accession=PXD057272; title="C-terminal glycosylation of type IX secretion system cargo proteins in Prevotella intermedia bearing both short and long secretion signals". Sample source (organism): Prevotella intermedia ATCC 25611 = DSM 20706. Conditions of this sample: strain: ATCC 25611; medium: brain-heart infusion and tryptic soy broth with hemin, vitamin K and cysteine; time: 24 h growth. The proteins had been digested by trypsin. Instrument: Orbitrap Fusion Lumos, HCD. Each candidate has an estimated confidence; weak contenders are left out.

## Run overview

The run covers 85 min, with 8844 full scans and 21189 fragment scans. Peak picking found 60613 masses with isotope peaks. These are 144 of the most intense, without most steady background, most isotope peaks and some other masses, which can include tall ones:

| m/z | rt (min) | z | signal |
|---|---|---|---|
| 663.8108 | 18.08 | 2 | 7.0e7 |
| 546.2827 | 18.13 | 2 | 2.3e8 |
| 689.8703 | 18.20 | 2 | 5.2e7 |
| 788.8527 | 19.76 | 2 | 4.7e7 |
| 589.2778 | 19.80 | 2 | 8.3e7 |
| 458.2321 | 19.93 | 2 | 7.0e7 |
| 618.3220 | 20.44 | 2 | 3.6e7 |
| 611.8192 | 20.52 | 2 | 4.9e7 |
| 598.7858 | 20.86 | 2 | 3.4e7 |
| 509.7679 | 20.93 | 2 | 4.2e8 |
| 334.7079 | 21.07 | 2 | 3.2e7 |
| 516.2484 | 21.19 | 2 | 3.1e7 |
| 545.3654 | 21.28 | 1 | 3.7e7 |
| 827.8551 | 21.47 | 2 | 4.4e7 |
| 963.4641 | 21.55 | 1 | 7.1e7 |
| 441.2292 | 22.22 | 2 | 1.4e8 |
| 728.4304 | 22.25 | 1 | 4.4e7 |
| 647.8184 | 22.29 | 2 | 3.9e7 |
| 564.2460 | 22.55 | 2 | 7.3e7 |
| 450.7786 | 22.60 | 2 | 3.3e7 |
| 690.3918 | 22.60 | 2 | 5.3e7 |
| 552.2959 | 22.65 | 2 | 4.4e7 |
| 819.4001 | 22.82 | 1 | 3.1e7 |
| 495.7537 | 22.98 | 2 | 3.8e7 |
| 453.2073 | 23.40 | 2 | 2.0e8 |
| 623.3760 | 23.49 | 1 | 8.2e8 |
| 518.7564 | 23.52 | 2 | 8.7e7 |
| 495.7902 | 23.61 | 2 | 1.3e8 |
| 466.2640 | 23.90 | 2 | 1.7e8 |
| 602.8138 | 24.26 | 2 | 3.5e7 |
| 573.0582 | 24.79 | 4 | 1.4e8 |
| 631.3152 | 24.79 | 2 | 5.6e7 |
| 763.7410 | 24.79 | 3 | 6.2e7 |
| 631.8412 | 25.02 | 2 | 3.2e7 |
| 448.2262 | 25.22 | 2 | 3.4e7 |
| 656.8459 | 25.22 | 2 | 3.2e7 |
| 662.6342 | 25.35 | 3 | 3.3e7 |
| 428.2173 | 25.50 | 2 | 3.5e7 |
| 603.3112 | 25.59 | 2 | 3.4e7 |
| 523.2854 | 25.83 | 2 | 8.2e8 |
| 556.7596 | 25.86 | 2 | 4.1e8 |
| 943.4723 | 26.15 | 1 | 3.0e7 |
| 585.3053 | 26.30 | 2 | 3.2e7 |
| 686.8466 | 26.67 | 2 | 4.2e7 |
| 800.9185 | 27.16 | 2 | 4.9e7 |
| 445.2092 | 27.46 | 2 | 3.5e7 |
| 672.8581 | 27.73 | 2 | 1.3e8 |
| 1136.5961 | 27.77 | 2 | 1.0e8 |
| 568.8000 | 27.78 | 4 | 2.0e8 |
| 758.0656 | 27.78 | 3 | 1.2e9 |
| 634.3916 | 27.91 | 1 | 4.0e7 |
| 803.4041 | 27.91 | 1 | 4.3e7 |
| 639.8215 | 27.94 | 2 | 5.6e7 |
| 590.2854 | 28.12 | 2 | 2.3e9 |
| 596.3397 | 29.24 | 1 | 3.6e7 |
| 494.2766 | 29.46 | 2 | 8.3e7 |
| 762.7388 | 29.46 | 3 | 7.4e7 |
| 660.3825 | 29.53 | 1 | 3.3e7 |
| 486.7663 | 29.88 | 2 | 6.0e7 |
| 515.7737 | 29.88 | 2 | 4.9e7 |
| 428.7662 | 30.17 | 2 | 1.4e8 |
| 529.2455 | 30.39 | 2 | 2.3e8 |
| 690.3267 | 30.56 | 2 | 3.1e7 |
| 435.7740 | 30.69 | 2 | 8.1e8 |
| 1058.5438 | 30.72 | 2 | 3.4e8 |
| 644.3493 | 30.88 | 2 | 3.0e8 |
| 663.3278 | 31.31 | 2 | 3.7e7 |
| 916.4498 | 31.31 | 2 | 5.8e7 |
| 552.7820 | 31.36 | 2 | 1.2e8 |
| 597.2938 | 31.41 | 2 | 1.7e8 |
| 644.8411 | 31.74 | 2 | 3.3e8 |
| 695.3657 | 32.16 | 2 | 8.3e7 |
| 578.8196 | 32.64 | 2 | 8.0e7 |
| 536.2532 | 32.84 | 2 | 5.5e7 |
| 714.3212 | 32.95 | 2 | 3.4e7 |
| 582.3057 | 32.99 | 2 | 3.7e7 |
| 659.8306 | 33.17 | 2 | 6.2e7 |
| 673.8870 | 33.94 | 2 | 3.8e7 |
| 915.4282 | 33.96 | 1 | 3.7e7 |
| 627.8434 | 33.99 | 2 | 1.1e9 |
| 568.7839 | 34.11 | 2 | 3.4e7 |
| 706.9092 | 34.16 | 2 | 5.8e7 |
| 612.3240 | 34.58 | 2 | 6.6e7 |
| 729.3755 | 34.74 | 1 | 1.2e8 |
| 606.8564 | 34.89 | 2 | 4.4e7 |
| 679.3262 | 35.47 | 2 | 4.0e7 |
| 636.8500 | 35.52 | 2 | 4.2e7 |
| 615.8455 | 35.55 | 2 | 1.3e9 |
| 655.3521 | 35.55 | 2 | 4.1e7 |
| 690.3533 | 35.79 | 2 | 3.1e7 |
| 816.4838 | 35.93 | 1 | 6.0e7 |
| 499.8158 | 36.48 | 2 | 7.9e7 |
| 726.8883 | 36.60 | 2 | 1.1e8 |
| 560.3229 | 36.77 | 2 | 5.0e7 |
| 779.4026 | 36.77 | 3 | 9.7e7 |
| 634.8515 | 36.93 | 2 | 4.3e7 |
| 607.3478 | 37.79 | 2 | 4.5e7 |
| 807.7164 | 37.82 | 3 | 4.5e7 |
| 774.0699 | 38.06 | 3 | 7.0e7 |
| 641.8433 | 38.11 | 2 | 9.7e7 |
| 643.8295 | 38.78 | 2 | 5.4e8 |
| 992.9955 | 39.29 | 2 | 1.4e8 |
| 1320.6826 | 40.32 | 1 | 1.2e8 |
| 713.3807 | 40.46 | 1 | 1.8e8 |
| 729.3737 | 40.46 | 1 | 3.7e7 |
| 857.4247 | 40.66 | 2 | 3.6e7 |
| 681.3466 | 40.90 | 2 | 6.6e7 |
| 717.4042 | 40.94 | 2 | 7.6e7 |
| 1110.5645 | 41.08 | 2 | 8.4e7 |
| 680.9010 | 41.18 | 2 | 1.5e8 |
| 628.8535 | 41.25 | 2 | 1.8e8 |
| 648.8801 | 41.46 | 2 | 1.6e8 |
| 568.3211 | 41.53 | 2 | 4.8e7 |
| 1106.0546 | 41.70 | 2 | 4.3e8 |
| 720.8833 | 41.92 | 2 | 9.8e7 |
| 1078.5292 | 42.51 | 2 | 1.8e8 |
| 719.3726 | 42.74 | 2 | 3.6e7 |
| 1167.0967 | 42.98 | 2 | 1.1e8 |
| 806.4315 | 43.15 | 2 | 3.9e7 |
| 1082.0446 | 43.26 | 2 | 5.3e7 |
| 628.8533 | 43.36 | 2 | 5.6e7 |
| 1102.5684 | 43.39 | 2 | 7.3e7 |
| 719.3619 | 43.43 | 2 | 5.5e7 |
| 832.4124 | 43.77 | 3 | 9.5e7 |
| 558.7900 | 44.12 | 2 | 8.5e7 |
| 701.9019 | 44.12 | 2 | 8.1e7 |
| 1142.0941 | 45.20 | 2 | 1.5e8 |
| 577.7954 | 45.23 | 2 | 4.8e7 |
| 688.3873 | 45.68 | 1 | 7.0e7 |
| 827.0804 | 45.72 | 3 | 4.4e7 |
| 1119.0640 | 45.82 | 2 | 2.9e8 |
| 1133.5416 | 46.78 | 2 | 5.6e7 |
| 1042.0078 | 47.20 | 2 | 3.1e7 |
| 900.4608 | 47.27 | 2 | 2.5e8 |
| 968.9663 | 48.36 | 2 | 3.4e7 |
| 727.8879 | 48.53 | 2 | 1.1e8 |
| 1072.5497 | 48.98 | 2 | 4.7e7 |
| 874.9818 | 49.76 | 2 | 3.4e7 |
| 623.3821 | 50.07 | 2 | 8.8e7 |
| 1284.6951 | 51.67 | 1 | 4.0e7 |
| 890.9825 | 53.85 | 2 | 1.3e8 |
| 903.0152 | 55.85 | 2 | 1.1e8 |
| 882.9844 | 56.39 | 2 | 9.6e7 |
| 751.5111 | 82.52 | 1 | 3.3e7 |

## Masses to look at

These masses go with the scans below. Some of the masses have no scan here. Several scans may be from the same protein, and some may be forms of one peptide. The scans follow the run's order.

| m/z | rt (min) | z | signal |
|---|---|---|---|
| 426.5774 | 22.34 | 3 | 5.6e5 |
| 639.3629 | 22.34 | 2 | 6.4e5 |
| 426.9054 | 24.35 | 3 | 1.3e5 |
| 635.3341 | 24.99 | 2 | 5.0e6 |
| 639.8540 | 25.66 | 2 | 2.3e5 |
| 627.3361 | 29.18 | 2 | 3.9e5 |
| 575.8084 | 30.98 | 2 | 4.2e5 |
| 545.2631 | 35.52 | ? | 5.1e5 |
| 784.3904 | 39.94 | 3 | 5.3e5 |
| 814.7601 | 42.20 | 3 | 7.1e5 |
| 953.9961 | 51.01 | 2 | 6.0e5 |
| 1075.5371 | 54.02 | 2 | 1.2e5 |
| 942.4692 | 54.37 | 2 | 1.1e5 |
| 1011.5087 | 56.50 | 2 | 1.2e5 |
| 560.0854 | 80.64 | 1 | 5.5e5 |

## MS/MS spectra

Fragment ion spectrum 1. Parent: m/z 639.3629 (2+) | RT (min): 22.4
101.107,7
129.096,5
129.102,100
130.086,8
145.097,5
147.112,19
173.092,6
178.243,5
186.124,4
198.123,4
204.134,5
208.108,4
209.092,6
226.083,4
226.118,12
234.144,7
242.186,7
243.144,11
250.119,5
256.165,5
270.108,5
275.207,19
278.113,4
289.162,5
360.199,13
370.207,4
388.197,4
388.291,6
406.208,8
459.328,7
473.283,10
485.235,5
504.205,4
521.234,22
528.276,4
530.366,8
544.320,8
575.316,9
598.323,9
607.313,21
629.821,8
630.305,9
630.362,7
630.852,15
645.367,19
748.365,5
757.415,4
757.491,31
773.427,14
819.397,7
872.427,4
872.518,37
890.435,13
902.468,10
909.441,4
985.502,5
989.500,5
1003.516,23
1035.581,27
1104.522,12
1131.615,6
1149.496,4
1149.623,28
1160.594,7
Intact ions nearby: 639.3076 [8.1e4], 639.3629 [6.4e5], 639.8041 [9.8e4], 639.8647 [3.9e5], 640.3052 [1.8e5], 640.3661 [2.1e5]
Fragment matches: 147.11: y1+ +K, 275.21: y2+ +K, 388.29: y3+ +L, 459.33: y4+ +A, 530.37: y5+ +A, 757.49: y8+ +GAV, 872.52: y9+ +D, 1035.58: y10+ +Y, 1149.62: y11+ +N, 575.32: y11++, 243.14: b2+ +KN, 406.21: b3+ +Y, 521.23: b4+ +D, 748.37: b7+ +GAV, 819.40: b8+ +A, 890.44: b9+ +A, 1003.52: b10+ +L, 1131.62: b11+ +K, 129.10: y1-H2O+, 130.09: y1-NH3+, 226.12: b2-NH3+, 388.20: b3-H2O+, 504.21: b4-NH3+, 872.43: b9-H2O+, 985.50: b10-H2O+, 101.11: a1+, 630.36: precursor-H2O++, 630.85: precursor-NH3++, 242.19: LK internal, 250.12: NY-CO internal, 256.17: AAL internal, 278.11: NY internal
Peptide call: KNYDGAVAALKK, 99%
Source protein: Uncharacterized protein (CLI71_10695, A0A246ESV2)
Likely interfering peptide: ATDSEQTAIANR, charge 2, m/z 638.81; its peaks: 173.09: b2+, 289.16: y2+, 360.20: y3+, 473.28: y4+, 544.32: y5+, 645.37: y6+, 773.43: y7+, 902.47: y8+, 989.50: y9+, 1104.52: y10+

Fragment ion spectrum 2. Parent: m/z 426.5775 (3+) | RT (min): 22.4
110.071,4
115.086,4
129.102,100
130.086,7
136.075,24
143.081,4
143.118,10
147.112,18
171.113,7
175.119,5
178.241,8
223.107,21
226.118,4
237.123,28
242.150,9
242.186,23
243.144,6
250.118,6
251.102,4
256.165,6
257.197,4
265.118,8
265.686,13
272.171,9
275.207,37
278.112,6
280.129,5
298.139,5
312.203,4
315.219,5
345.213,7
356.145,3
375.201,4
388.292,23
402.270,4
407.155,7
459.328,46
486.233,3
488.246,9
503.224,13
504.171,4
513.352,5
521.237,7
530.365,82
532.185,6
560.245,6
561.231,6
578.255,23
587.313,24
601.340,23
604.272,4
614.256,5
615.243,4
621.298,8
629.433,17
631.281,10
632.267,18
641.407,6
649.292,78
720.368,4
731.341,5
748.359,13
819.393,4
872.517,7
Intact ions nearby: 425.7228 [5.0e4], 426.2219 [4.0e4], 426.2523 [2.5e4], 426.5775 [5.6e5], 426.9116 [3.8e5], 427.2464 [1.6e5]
The same neutral mass as scan 1, in a different charge state and at about the same time. Recurring here: scan 1's b7+, b8+, y1+, y2+, y3+, y4+, y5+ and y9+.
Fragment matches: 147.11: y1+ +K, 275.21: y2+ +K, 388.29: y3+ +L, 459.33: y4+ +A, 530.37: y5+ +A, 265.69: y5++, 629.43: y6+ +V, 315.22: y6++, 872.52: y9+ +DGA, 243.14: b2+ +KN, 521.24: b4+ +YD, 578.26: b5+ +G, 649.29: b6+ +A, 748.36: b7+ +V, 819.39: b8+ +A, 129.10: y1-H2O+, 130.09: y1-NH3+, 257.20: y2-H2O+, 226.12: b2-NH3+, 503.22: b4-H2O+, 560.25: b5-H2O+, 561.23: b5-NH3+, 631.28: b6-H2O+, 632.27: b6-NH3+, 731.34: b7-NH3+, 621.30: a6+, 720.37: a7+, 115.09: AA-CO internal, 143.08: AA internal, 143.12: AV-CO internal, 171.11: AV internal, 242.15: AVA internal, 242.19: LK internal, 250.12: NY-CO internal, 256.17: AAL internal, 278.11: NY internal, 407.16: YDGA internal, 136.08: immonium Y
Peptide call: KNYDGAVAALKK, 99%
Source protein: Uncharacterized protein (CLI71_10695, A0A246ESV2)

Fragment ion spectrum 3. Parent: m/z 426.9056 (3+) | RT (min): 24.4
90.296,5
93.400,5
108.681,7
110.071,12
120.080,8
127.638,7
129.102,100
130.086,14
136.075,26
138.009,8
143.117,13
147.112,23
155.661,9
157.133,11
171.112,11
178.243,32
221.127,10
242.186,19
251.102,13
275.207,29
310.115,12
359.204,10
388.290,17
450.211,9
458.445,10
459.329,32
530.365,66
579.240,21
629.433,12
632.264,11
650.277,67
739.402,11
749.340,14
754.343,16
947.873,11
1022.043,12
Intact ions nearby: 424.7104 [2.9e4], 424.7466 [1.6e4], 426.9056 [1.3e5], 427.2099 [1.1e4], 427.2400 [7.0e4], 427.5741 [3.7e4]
Relative to scan 1, this peptide measures about 0.98 Da heavier. Recurring here: scan 1's y1+, y2+, y3+, y4+ and y5+. Shifted by that mass: scan 1's b7+ to 749.34.
Fragment matches: 147.11: y1+ +K, 275.21: y2+ +K, 388.29: y3+ +L, 459.33: y4+ +A, 530.37: y5+ +A, 629.43: y6+ +V, 579.24: b5+, 650.28: b6+ +A, 749.34: b7+ +V, 129.10: y1-H2O+, 130.09: y1-NH3+, 632.26: b6-H2O+, 143.12: AV-CO internal, 171.11: AV internal, 242.19: LK internal, 136.08: immonium Y
Peptide call: KN(deam)YDGAVAALKK, 95%
Source protein: Uncharacterized protein (CLI71_10695, A0A246ESV2)

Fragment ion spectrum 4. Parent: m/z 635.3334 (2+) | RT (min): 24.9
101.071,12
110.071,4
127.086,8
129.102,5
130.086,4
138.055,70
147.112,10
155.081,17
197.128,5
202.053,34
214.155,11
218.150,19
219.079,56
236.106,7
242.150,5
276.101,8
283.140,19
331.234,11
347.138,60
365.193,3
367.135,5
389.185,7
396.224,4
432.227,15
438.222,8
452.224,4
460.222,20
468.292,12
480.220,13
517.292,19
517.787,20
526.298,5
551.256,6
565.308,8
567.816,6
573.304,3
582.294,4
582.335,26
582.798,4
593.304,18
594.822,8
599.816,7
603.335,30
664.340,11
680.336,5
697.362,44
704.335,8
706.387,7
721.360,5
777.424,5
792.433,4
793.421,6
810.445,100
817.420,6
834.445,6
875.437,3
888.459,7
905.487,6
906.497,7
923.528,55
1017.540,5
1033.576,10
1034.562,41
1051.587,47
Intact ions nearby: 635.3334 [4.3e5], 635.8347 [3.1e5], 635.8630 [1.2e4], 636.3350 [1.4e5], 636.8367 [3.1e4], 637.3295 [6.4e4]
Fragment matches: 147.11: y1+ +K, 218.15: y2+ +A, 331.23: y3+ +L, 468.29: y4+ +H, 582.34: y5+ +N, 697.36: y6+ +D, 810.45: y7+ +I, 923.53: y8+ +I, 1051.59: y9+ +Q, 526.30: y9++, 599.82: y10++ +M(ox), 219.08: b2+ +AM(ox), 347.14: b3+ +Q, 460.22: b4+ +I, 573.30: b5+ +I, 129.10: y1-H2O+, 130.09: y1-NH3+, 565.31: y5-NH3+, 680.34: y6-NH3+, 792.43: y7-H2O+, 793.42: y7-NH3+, 906.50: y8-NH3+, 1033.58: y9-H2O+, 1034.56: y9-NH3+, 517.29: y9-H2O++, 517.79: y9-NH3++, 567.82: y10-CH4SO++, 155.08: b2-CH4SO+, 283.14: b3-CH4SO+, 396.22: b4-CH4SO+, 875.44: b8-CH4SO+, 432.23: a4+, 603.34: precursor-CH4SO++, 214.16: QI-CO internal, 242.15: QI internal, 276.10: M(ox)Q internal, 365.19: NHL internal, 367.14: DNH internal, 389.19: M(ox)QI internal, 480.22: IDNH internal, 101.07: immonium Q, 110.07: immonium H
Peptide call: AM(ox)QIIDNHLAK, 99%
Source protein: Uncharacterized protein (CLI71_10695, A0A246ESV2)

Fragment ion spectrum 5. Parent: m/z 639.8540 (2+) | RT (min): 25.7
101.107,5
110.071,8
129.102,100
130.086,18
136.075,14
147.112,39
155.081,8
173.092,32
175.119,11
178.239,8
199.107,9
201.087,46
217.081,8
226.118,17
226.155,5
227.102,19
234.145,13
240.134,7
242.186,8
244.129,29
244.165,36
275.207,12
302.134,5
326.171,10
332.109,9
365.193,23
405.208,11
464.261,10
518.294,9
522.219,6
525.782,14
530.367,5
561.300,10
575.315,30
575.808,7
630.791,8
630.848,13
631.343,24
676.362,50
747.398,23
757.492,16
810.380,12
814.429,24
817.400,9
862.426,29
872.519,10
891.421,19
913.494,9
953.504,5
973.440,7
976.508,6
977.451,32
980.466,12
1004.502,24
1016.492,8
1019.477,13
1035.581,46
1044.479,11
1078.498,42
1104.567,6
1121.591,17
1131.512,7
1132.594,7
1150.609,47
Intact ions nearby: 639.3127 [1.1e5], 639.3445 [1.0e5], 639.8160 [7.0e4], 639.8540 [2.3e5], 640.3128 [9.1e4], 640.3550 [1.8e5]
The same neutral mass as scan 3, in a different charge state. Shared peaks include scan 3's y1+, y2+ and y5+.
Fragment matches: 147.11: y1+ +K, 275.21: y2+ +K, 530.37: y5+ +AAL, 757.49: y8+ +GAV, 872.52: y9+ +D, 1035.58: y10+ +Y, 518.29: y10++, 1150.61: y11+ +N(deam), 575.81: y11++, 244.13: b2+ +KN(deam), 522.22: b4+ +YD, 891.42: b9+, 1004.50: b10+ +L, 1132.59: b11+ +K, 129.10: y1-H2O+, 130.09: y1-NH3+, 226.12: b2-H2O+, 227.10: b2-NH3+, 101.11: a1+, 976.51: a10+, 630.85: precursor-H2O++, 631.34: precursor-NH3++, 136.08: immonium Y
Peptide call: KN(deam)YDGAVAALKK, 99%
Source protein: Uncharacterized protein (CLI71_10695, A0A246ESV2)

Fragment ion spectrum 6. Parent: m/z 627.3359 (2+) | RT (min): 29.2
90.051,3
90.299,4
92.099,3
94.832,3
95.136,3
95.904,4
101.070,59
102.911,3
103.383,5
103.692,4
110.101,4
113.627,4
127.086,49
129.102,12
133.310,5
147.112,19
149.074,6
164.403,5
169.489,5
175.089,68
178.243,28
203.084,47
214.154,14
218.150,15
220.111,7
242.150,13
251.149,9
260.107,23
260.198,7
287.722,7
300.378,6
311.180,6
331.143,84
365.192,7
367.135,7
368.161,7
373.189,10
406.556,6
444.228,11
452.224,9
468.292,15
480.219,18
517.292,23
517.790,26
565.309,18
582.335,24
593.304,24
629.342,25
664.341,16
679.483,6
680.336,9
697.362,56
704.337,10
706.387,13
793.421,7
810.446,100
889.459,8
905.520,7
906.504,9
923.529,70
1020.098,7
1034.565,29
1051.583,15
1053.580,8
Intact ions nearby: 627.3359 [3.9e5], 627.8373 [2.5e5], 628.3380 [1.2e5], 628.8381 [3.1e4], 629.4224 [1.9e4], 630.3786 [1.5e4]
Compared with scan 4, the neutral mass is about 15.99 Da lighter. Shared peaks include that scan's y1+, y2+, y4+, y5+, y6+, y7+, y8+ and y9+. Moved by the same mass: that scan's b2+ to 203.08, b3+ to 331.14, b4+ to 444.23.
Fragment matches: 147.11: y1+ +K, 218.15: y2+ +A, 468.29: y4+ +HL, 582.34: y5+ +N, 697.36: y6+ +D, 810.45: y7+ +I, 923.53: y8+ +I, 1051.58: y9+ +Q, 203.08: b2+ +AM, 331.14: b3+ +Q, 444.23: b4+ +I, 129.10: y1-H2O+, 565.31: y5-NH3+, 680.34: y6-NH3+, 793.42: y7-NH3+, 905.52: y8-H2O+, 906.50: y8-NH3+, 1034.57: y9-NH3+, 517.29: y9-H2O++, 517.79: y9-NH3++, 175.09: a2+, 214.15: QI-CO internal, 242.15: QI internal, 251.15: HL internal, 260.11: MQ internal, 365.19: NHL internal, 367.14: DNH internal, 373.19: MQI internal, 480.22: IDNH internal, 101.07: immonium Q
Peptide call: AMQIIDNHLAK, 99%
Source protein: Uncharacterized protein (CLI71_10695, A0A246ESV2)

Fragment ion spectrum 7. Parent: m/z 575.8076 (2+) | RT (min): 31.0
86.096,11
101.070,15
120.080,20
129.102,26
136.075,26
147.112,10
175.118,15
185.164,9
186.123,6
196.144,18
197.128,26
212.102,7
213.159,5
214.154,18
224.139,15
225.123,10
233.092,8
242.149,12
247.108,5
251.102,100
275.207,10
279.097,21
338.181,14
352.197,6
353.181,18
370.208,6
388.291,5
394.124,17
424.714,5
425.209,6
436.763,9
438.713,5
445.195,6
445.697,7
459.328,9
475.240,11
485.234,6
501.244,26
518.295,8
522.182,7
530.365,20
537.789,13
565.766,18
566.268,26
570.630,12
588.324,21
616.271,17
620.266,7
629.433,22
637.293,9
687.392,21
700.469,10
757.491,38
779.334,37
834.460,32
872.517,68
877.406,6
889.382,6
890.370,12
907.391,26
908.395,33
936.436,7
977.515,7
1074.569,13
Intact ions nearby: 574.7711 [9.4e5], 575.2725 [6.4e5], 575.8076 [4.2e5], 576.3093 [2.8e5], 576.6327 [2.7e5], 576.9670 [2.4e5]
Compared with scan 5, the neutral mass is about 128.09 Da lighter. Recurring here: scan 5's y1+, y2+, y5+, y8+, y9+ and y10++. Moved by the same mass: scan 5's b4+ to 394.12 (b3+ here).
Fragment matches: 147.11: y1+ +K, 275.21: y2+ +K, 388.29: y3+ +L, 459.33: y4+ +A, 530.37: y5+ +A, 629.43: y6+ +V, 700.47: y7+ +A, 757.49: y8+ +G, 872.52: y9+ +D, 436.76: y9++, 518.30: y10++ +Y, 279.10: b2+ +N(deam)Y, 394.12: b3+ +D, 522.18: b5+ +GA, 129.10: y1-H2O+, 251.10: a2+, 242.15: AVA internal, 86.10: immonium L/I, 136.08: immonium Y
Peptide call: N(deam)YDGAVAALKK, 99%
Source protein: Uncharacterized protein (CLI71_10695, A0A246ESV2)

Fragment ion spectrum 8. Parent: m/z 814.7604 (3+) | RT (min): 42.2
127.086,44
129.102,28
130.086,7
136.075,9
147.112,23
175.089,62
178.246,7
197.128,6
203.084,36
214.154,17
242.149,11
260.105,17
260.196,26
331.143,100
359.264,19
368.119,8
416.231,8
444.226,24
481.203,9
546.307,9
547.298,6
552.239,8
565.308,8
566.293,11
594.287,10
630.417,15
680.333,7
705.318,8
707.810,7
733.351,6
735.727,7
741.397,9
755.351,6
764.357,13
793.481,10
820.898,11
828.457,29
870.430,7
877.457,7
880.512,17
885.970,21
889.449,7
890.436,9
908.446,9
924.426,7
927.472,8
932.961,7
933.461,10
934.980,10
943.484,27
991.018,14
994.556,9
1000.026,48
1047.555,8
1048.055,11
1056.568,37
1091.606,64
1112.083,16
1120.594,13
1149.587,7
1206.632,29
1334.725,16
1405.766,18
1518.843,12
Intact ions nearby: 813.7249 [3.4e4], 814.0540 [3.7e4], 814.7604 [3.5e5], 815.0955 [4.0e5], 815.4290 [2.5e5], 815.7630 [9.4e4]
Relative to scan 6, this peptide measures about 1188.60 Da heavier. The peaks in common include that scan's b2+, b3+, b4+ and y1+.
Fragment matches: 147.11: y1+ +K, 260.20: y2+ +L, 359.26: y3+ +V, 630.42: y6+ +SAL, 793.48: y7+ +Y, 880.51: y8+ +S, 994.56: y9+ +N, 1091.61: y10+ +P, 546.31: y10++, 1206.63: y11+ +D, 1334.73: y12+ +K, 1405.77: y13+ +A, 1518.84: y14+ +L, 828.46: y15++ +H, 885.97: y16++ +N(deam), 943.48: y17++ +D, 1000.03: y18++ +I, 1056.57: y19++ +I, 1120.59: y20++ +Q, 203.08: b2+ +AM, 331.14: b3+ +Q, 444.23: b4+ +I, 924.43: b8+, 129.10: y1-H2O+, 130.09: y1-NH3+, 877.46: y16-NH3++, 991.02: y18-H2O++, 1047.56: y19-H2O++, 1048.06: y19-NH3++, 1112.08: y20-NH3++, 175.09: a2+, 416.23: a4+, 214.15: QI-CO internal, 242.15: QI internal, 260.11: MQ internal, 368.12: DN(deam)H internal, 481.20: IDN(deam)H internal, 136.08: immonium Y
Peptide call: AMQIIDN(deam)HLAKDPNSYSALVLK, 99%
Source protein: Uncharacterized protein (CLI71_10695, A0A246ESV2)

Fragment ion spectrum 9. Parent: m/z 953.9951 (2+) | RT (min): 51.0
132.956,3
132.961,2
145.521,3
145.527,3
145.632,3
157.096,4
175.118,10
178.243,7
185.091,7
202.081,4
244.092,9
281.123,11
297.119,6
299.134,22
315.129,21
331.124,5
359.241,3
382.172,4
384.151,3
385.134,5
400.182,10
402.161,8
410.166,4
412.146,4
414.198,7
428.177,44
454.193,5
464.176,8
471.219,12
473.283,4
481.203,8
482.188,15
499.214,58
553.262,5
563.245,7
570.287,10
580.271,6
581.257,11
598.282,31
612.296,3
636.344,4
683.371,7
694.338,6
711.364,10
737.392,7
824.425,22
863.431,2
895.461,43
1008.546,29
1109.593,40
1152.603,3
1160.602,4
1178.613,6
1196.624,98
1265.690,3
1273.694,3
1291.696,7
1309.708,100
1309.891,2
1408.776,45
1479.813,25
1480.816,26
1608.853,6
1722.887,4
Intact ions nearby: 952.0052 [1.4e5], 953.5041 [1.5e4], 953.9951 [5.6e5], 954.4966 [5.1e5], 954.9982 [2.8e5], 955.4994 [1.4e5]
Fragment matches: 175.12: y1+ +R, 359.24: y3+ +AL, 473.28: y4+ +N, 636.34: y5+ +Y, 737.39: y6+ +T, 824.43: y7+ +S, 895.46: y8+ +A, 1008.55: y9+ +L, 1109.59: y10+ +T, 1196.62: y11+ +S, 1309.71: y12+ +L, 1408.78: y13+ +V, 1479.81: y14+ +A, 1608.85: y15+ +E, 1722.89: y16+ +N, 185.09: b2+ +PS, 299.13: b3+ +N, 428.18: b4+ +E, 499.21: b5+ +A, 598.28: b6+ +V, 711.36: b7+ +L, 1178.61: y11-H2O+, 1291.70: y12-H2O+, 281.12: b3-H2O+, 410.17: b4-H2O+, 481.20: b5-H2O+, 482.19: b5-NH3+, 580.27: b6-H2O+, 581.26: b6-NH3+, 694.34: b7-NH3+, 157.10: a2+, 400.18: a4+, 471.22: a5+, 570.29: a6+, 683.37: a7+, 202.08: SN internal, 244.09: NE internal, 297.12: NEA-H2O internal, 315.13: NEA internal, 331.12: SNE internal, 402.16: SNEA internal, 414.20: NEAV internal, 1480.82: y14+ isotope
Peptide call: PSNEAVLSTLASTYNALR, 98%
Source protein: Uncharacterized protein (CLI71_10695, A0A246ESV2)

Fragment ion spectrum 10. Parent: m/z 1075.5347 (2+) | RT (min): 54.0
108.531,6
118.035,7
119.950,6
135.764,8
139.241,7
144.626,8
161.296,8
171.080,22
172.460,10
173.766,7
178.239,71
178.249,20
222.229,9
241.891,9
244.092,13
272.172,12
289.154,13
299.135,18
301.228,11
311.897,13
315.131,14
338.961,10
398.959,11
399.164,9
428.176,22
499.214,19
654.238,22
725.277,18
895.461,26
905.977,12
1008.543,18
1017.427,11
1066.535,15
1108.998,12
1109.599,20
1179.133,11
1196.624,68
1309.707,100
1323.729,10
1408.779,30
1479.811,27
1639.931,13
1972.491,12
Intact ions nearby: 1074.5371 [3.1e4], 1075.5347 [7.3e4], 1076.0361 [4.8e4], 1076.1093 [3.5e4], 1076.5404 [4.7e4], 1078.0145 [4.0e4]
Compared with scan 9, the neutral mass is about 243.08 Da heavier. Recurring here: scan 9's y8+, y9+, y10+, y11+, y12+, y13+ and y14+. Shifted by that mass: that scan's b2+ to 428.18 (b4+ here).
Fragment matches: 895.46: y8+, 1008.54: y9+ +L, 1109.60: y10+ +T, 1196.62: y11+ +S, 1309.71: y12+ +L, 1408.78: y13+ +V, 1479.81: y14+ +A, 244.09: b2+ +QD, 428.18: b4+ +PS, 654.24: b6-NH3+, 725.28: b7-NH3+, 1066.54: precursor-H2O++, 299.14: PSN internal, 315.13: NEA internal, 499.21: PSNEA internal
Peptide call: QDPSNEAVLSTLASTYNALR, 90%
Source protein: Uncharacterized protein (CLI71_10695, A0A246ESV2)

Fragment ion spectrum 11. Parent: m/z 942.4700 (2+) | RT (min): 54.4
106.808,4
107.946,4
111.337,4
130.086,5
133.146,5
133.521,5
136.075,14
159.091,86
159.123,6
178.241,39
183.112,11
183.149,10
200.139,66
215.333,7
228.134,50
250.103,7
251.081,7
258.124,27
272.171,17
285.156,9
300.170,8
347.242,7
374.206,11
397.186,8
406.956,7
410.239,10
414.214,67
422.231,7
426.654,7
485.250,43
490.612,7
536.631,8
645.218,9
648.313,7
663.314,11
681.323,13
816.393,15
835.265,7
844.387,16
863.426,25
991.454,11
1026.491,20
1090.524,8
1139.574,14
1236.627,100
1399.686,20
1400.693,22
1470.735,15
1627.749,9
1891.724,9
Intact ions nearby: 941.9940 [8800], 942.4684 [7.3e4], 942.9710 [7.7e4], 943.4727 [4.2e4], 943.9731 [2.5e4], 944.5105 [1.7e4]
Fragment matches: 863.43: y7+, 1026.49: y8+ +Y, 1139.57: y9+ +L, 1236.63: y10+ +P, 1399.69: y11+ +Y, 1470.74: y12+ +A, 228.13: b2+ +NL, 414.21: b3+ +W, 485.25: b4+ +A, 648.31: b5+ +Y, 130.09: y1-NH3+, 397.19: b3-NH3+, 200.14: a2+, 258.12: WA internal, 300.17: LW internal, 374.21: YPL internal, 681.32: PLYGSY internal, 136.08: immonium Y, 159.09: immonium W, 1400.69: y11+ isotope
Peptide call: NLWAYPLYGSYYFVK, 99%
Source protein: Uncharacterized protein (CLI71_10695, A0A246ESV2)

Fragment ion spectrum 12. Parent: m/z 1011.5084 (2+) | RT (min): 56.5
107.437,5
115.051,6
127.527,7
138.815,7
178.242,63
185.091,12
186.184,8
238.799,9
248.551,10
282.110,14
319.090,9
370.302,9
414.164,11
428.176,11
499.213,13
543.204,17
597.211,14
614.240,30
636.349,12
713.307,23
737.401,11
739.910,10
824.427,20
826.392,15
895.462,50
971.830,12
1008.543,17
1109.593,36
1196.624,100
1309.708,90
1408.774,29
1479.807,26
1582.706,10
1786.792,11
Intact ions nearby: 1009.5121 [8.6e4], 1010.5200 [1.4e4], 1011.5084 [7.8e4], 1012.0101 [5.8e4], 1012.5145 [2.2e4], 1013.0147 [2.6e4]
Relative to scan 9, the neutral mass is about 115.03 Da heavier. Recurring here: scan 9's y7+, y8+, y9+, y10+, y11+, y12+, y13+ and y14+. Moved by the same mass: scan 9's b3+ to 414.16 (b4+ here), b4+ to 543.20 (b5+ here), b5+ to 614.24 (b6+ here), b6+ to 713.31 (b7+ here), b7+ to 826.39 (b8+ here).
Fragment matches: 636.35: y5+, 737.40: y6+ +T, 824.43: y7+ +S, 895.46: y8+ +A, 1008.54: y9+ +L, 1109.59: y10+ +T, 1196.62: y11+ +S, 1309.71: y12+ +L, 1408.77: y13+ +V, 1479.81: y14+ +A, 414.16: b4+, 543.20: b5+ +E, 614.24: b6+ +A, 713.31: b7+ +V, 826.39: b8+ +L, 282.11: b3-H2O+, 597.21: b6-NH3+, 185.09: a2+, 428.18: PSNE internal, 499.21: PSNEA internal
Peptide call: DPSNEAVLSTLASTYNALR, 99%
Source protein: Uncharacterized protein (CLI71_10695, A0A246ESV2)

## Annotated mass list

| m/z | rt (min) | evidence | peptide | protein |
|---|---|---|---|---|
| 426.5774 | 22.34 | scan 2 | KNYDGAVAALKK | Uncharacterized protein (A0A246ESV2) |
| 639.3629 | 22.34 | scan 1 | KNYDGAVAALKK | Uncharacterized protein (A0A246ESV2) |
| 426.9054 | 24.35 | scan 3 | KN(deam)YDGAVAALKK | Uncharacterized protein (A0A246ESV2) |
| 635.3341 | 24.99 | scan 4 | AM(ox)QIIDNHLAK | Uncharacterized protein (A0A246ESV2) |
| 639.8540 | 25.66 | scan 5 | KN(deam)YDGAVAALKK | Uncharacterized protein (A0A246ESV2) |
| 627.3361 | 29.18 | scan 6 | AMQIIDNHLAK | Uncharacterized protein (A0A246ESV2) |
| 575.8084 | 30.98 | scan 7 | N(deam)YDGAVAALKK | Uncharacterized protein (A0A246ESV2) |
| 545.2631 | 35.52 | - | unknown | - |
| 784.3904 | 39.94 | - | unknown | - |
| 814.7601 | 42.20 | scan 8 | AMQIIDN(deam)HLAKDPNSYSALVLK | Uncharacterized protein (A0A246ESV2) |
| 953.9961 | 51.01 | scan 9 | PSNEAVLSTLASTYNALR | Uncharacterized protein (A0A246ESV2) |
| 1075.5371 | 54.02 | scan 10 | QDPSNEAVLSTLASTYNALR | Uncharacterized protein (A0A246ESV2) |
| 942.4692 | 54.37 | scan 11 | NLWAYPLYGSYYFVK | Uncharacterized protein (A0A246ESV2) |
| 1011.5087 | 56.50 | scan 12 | DPSNEAVLSTLASTYNALR | Uncharacterized protein (A0A246ESV2) |
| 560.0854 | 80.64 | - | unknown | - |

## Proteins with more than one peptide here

- Scans 1, 2, 3, 4, 5, 6, 7, 8, 9, 10, 11 and 12: 8 peptides of Uncharacterized protein (CLI71_10695, A0A246ESV2). These scans cover residues 252-271, 276-297, 305-316 and 385-399 of its 417 residues.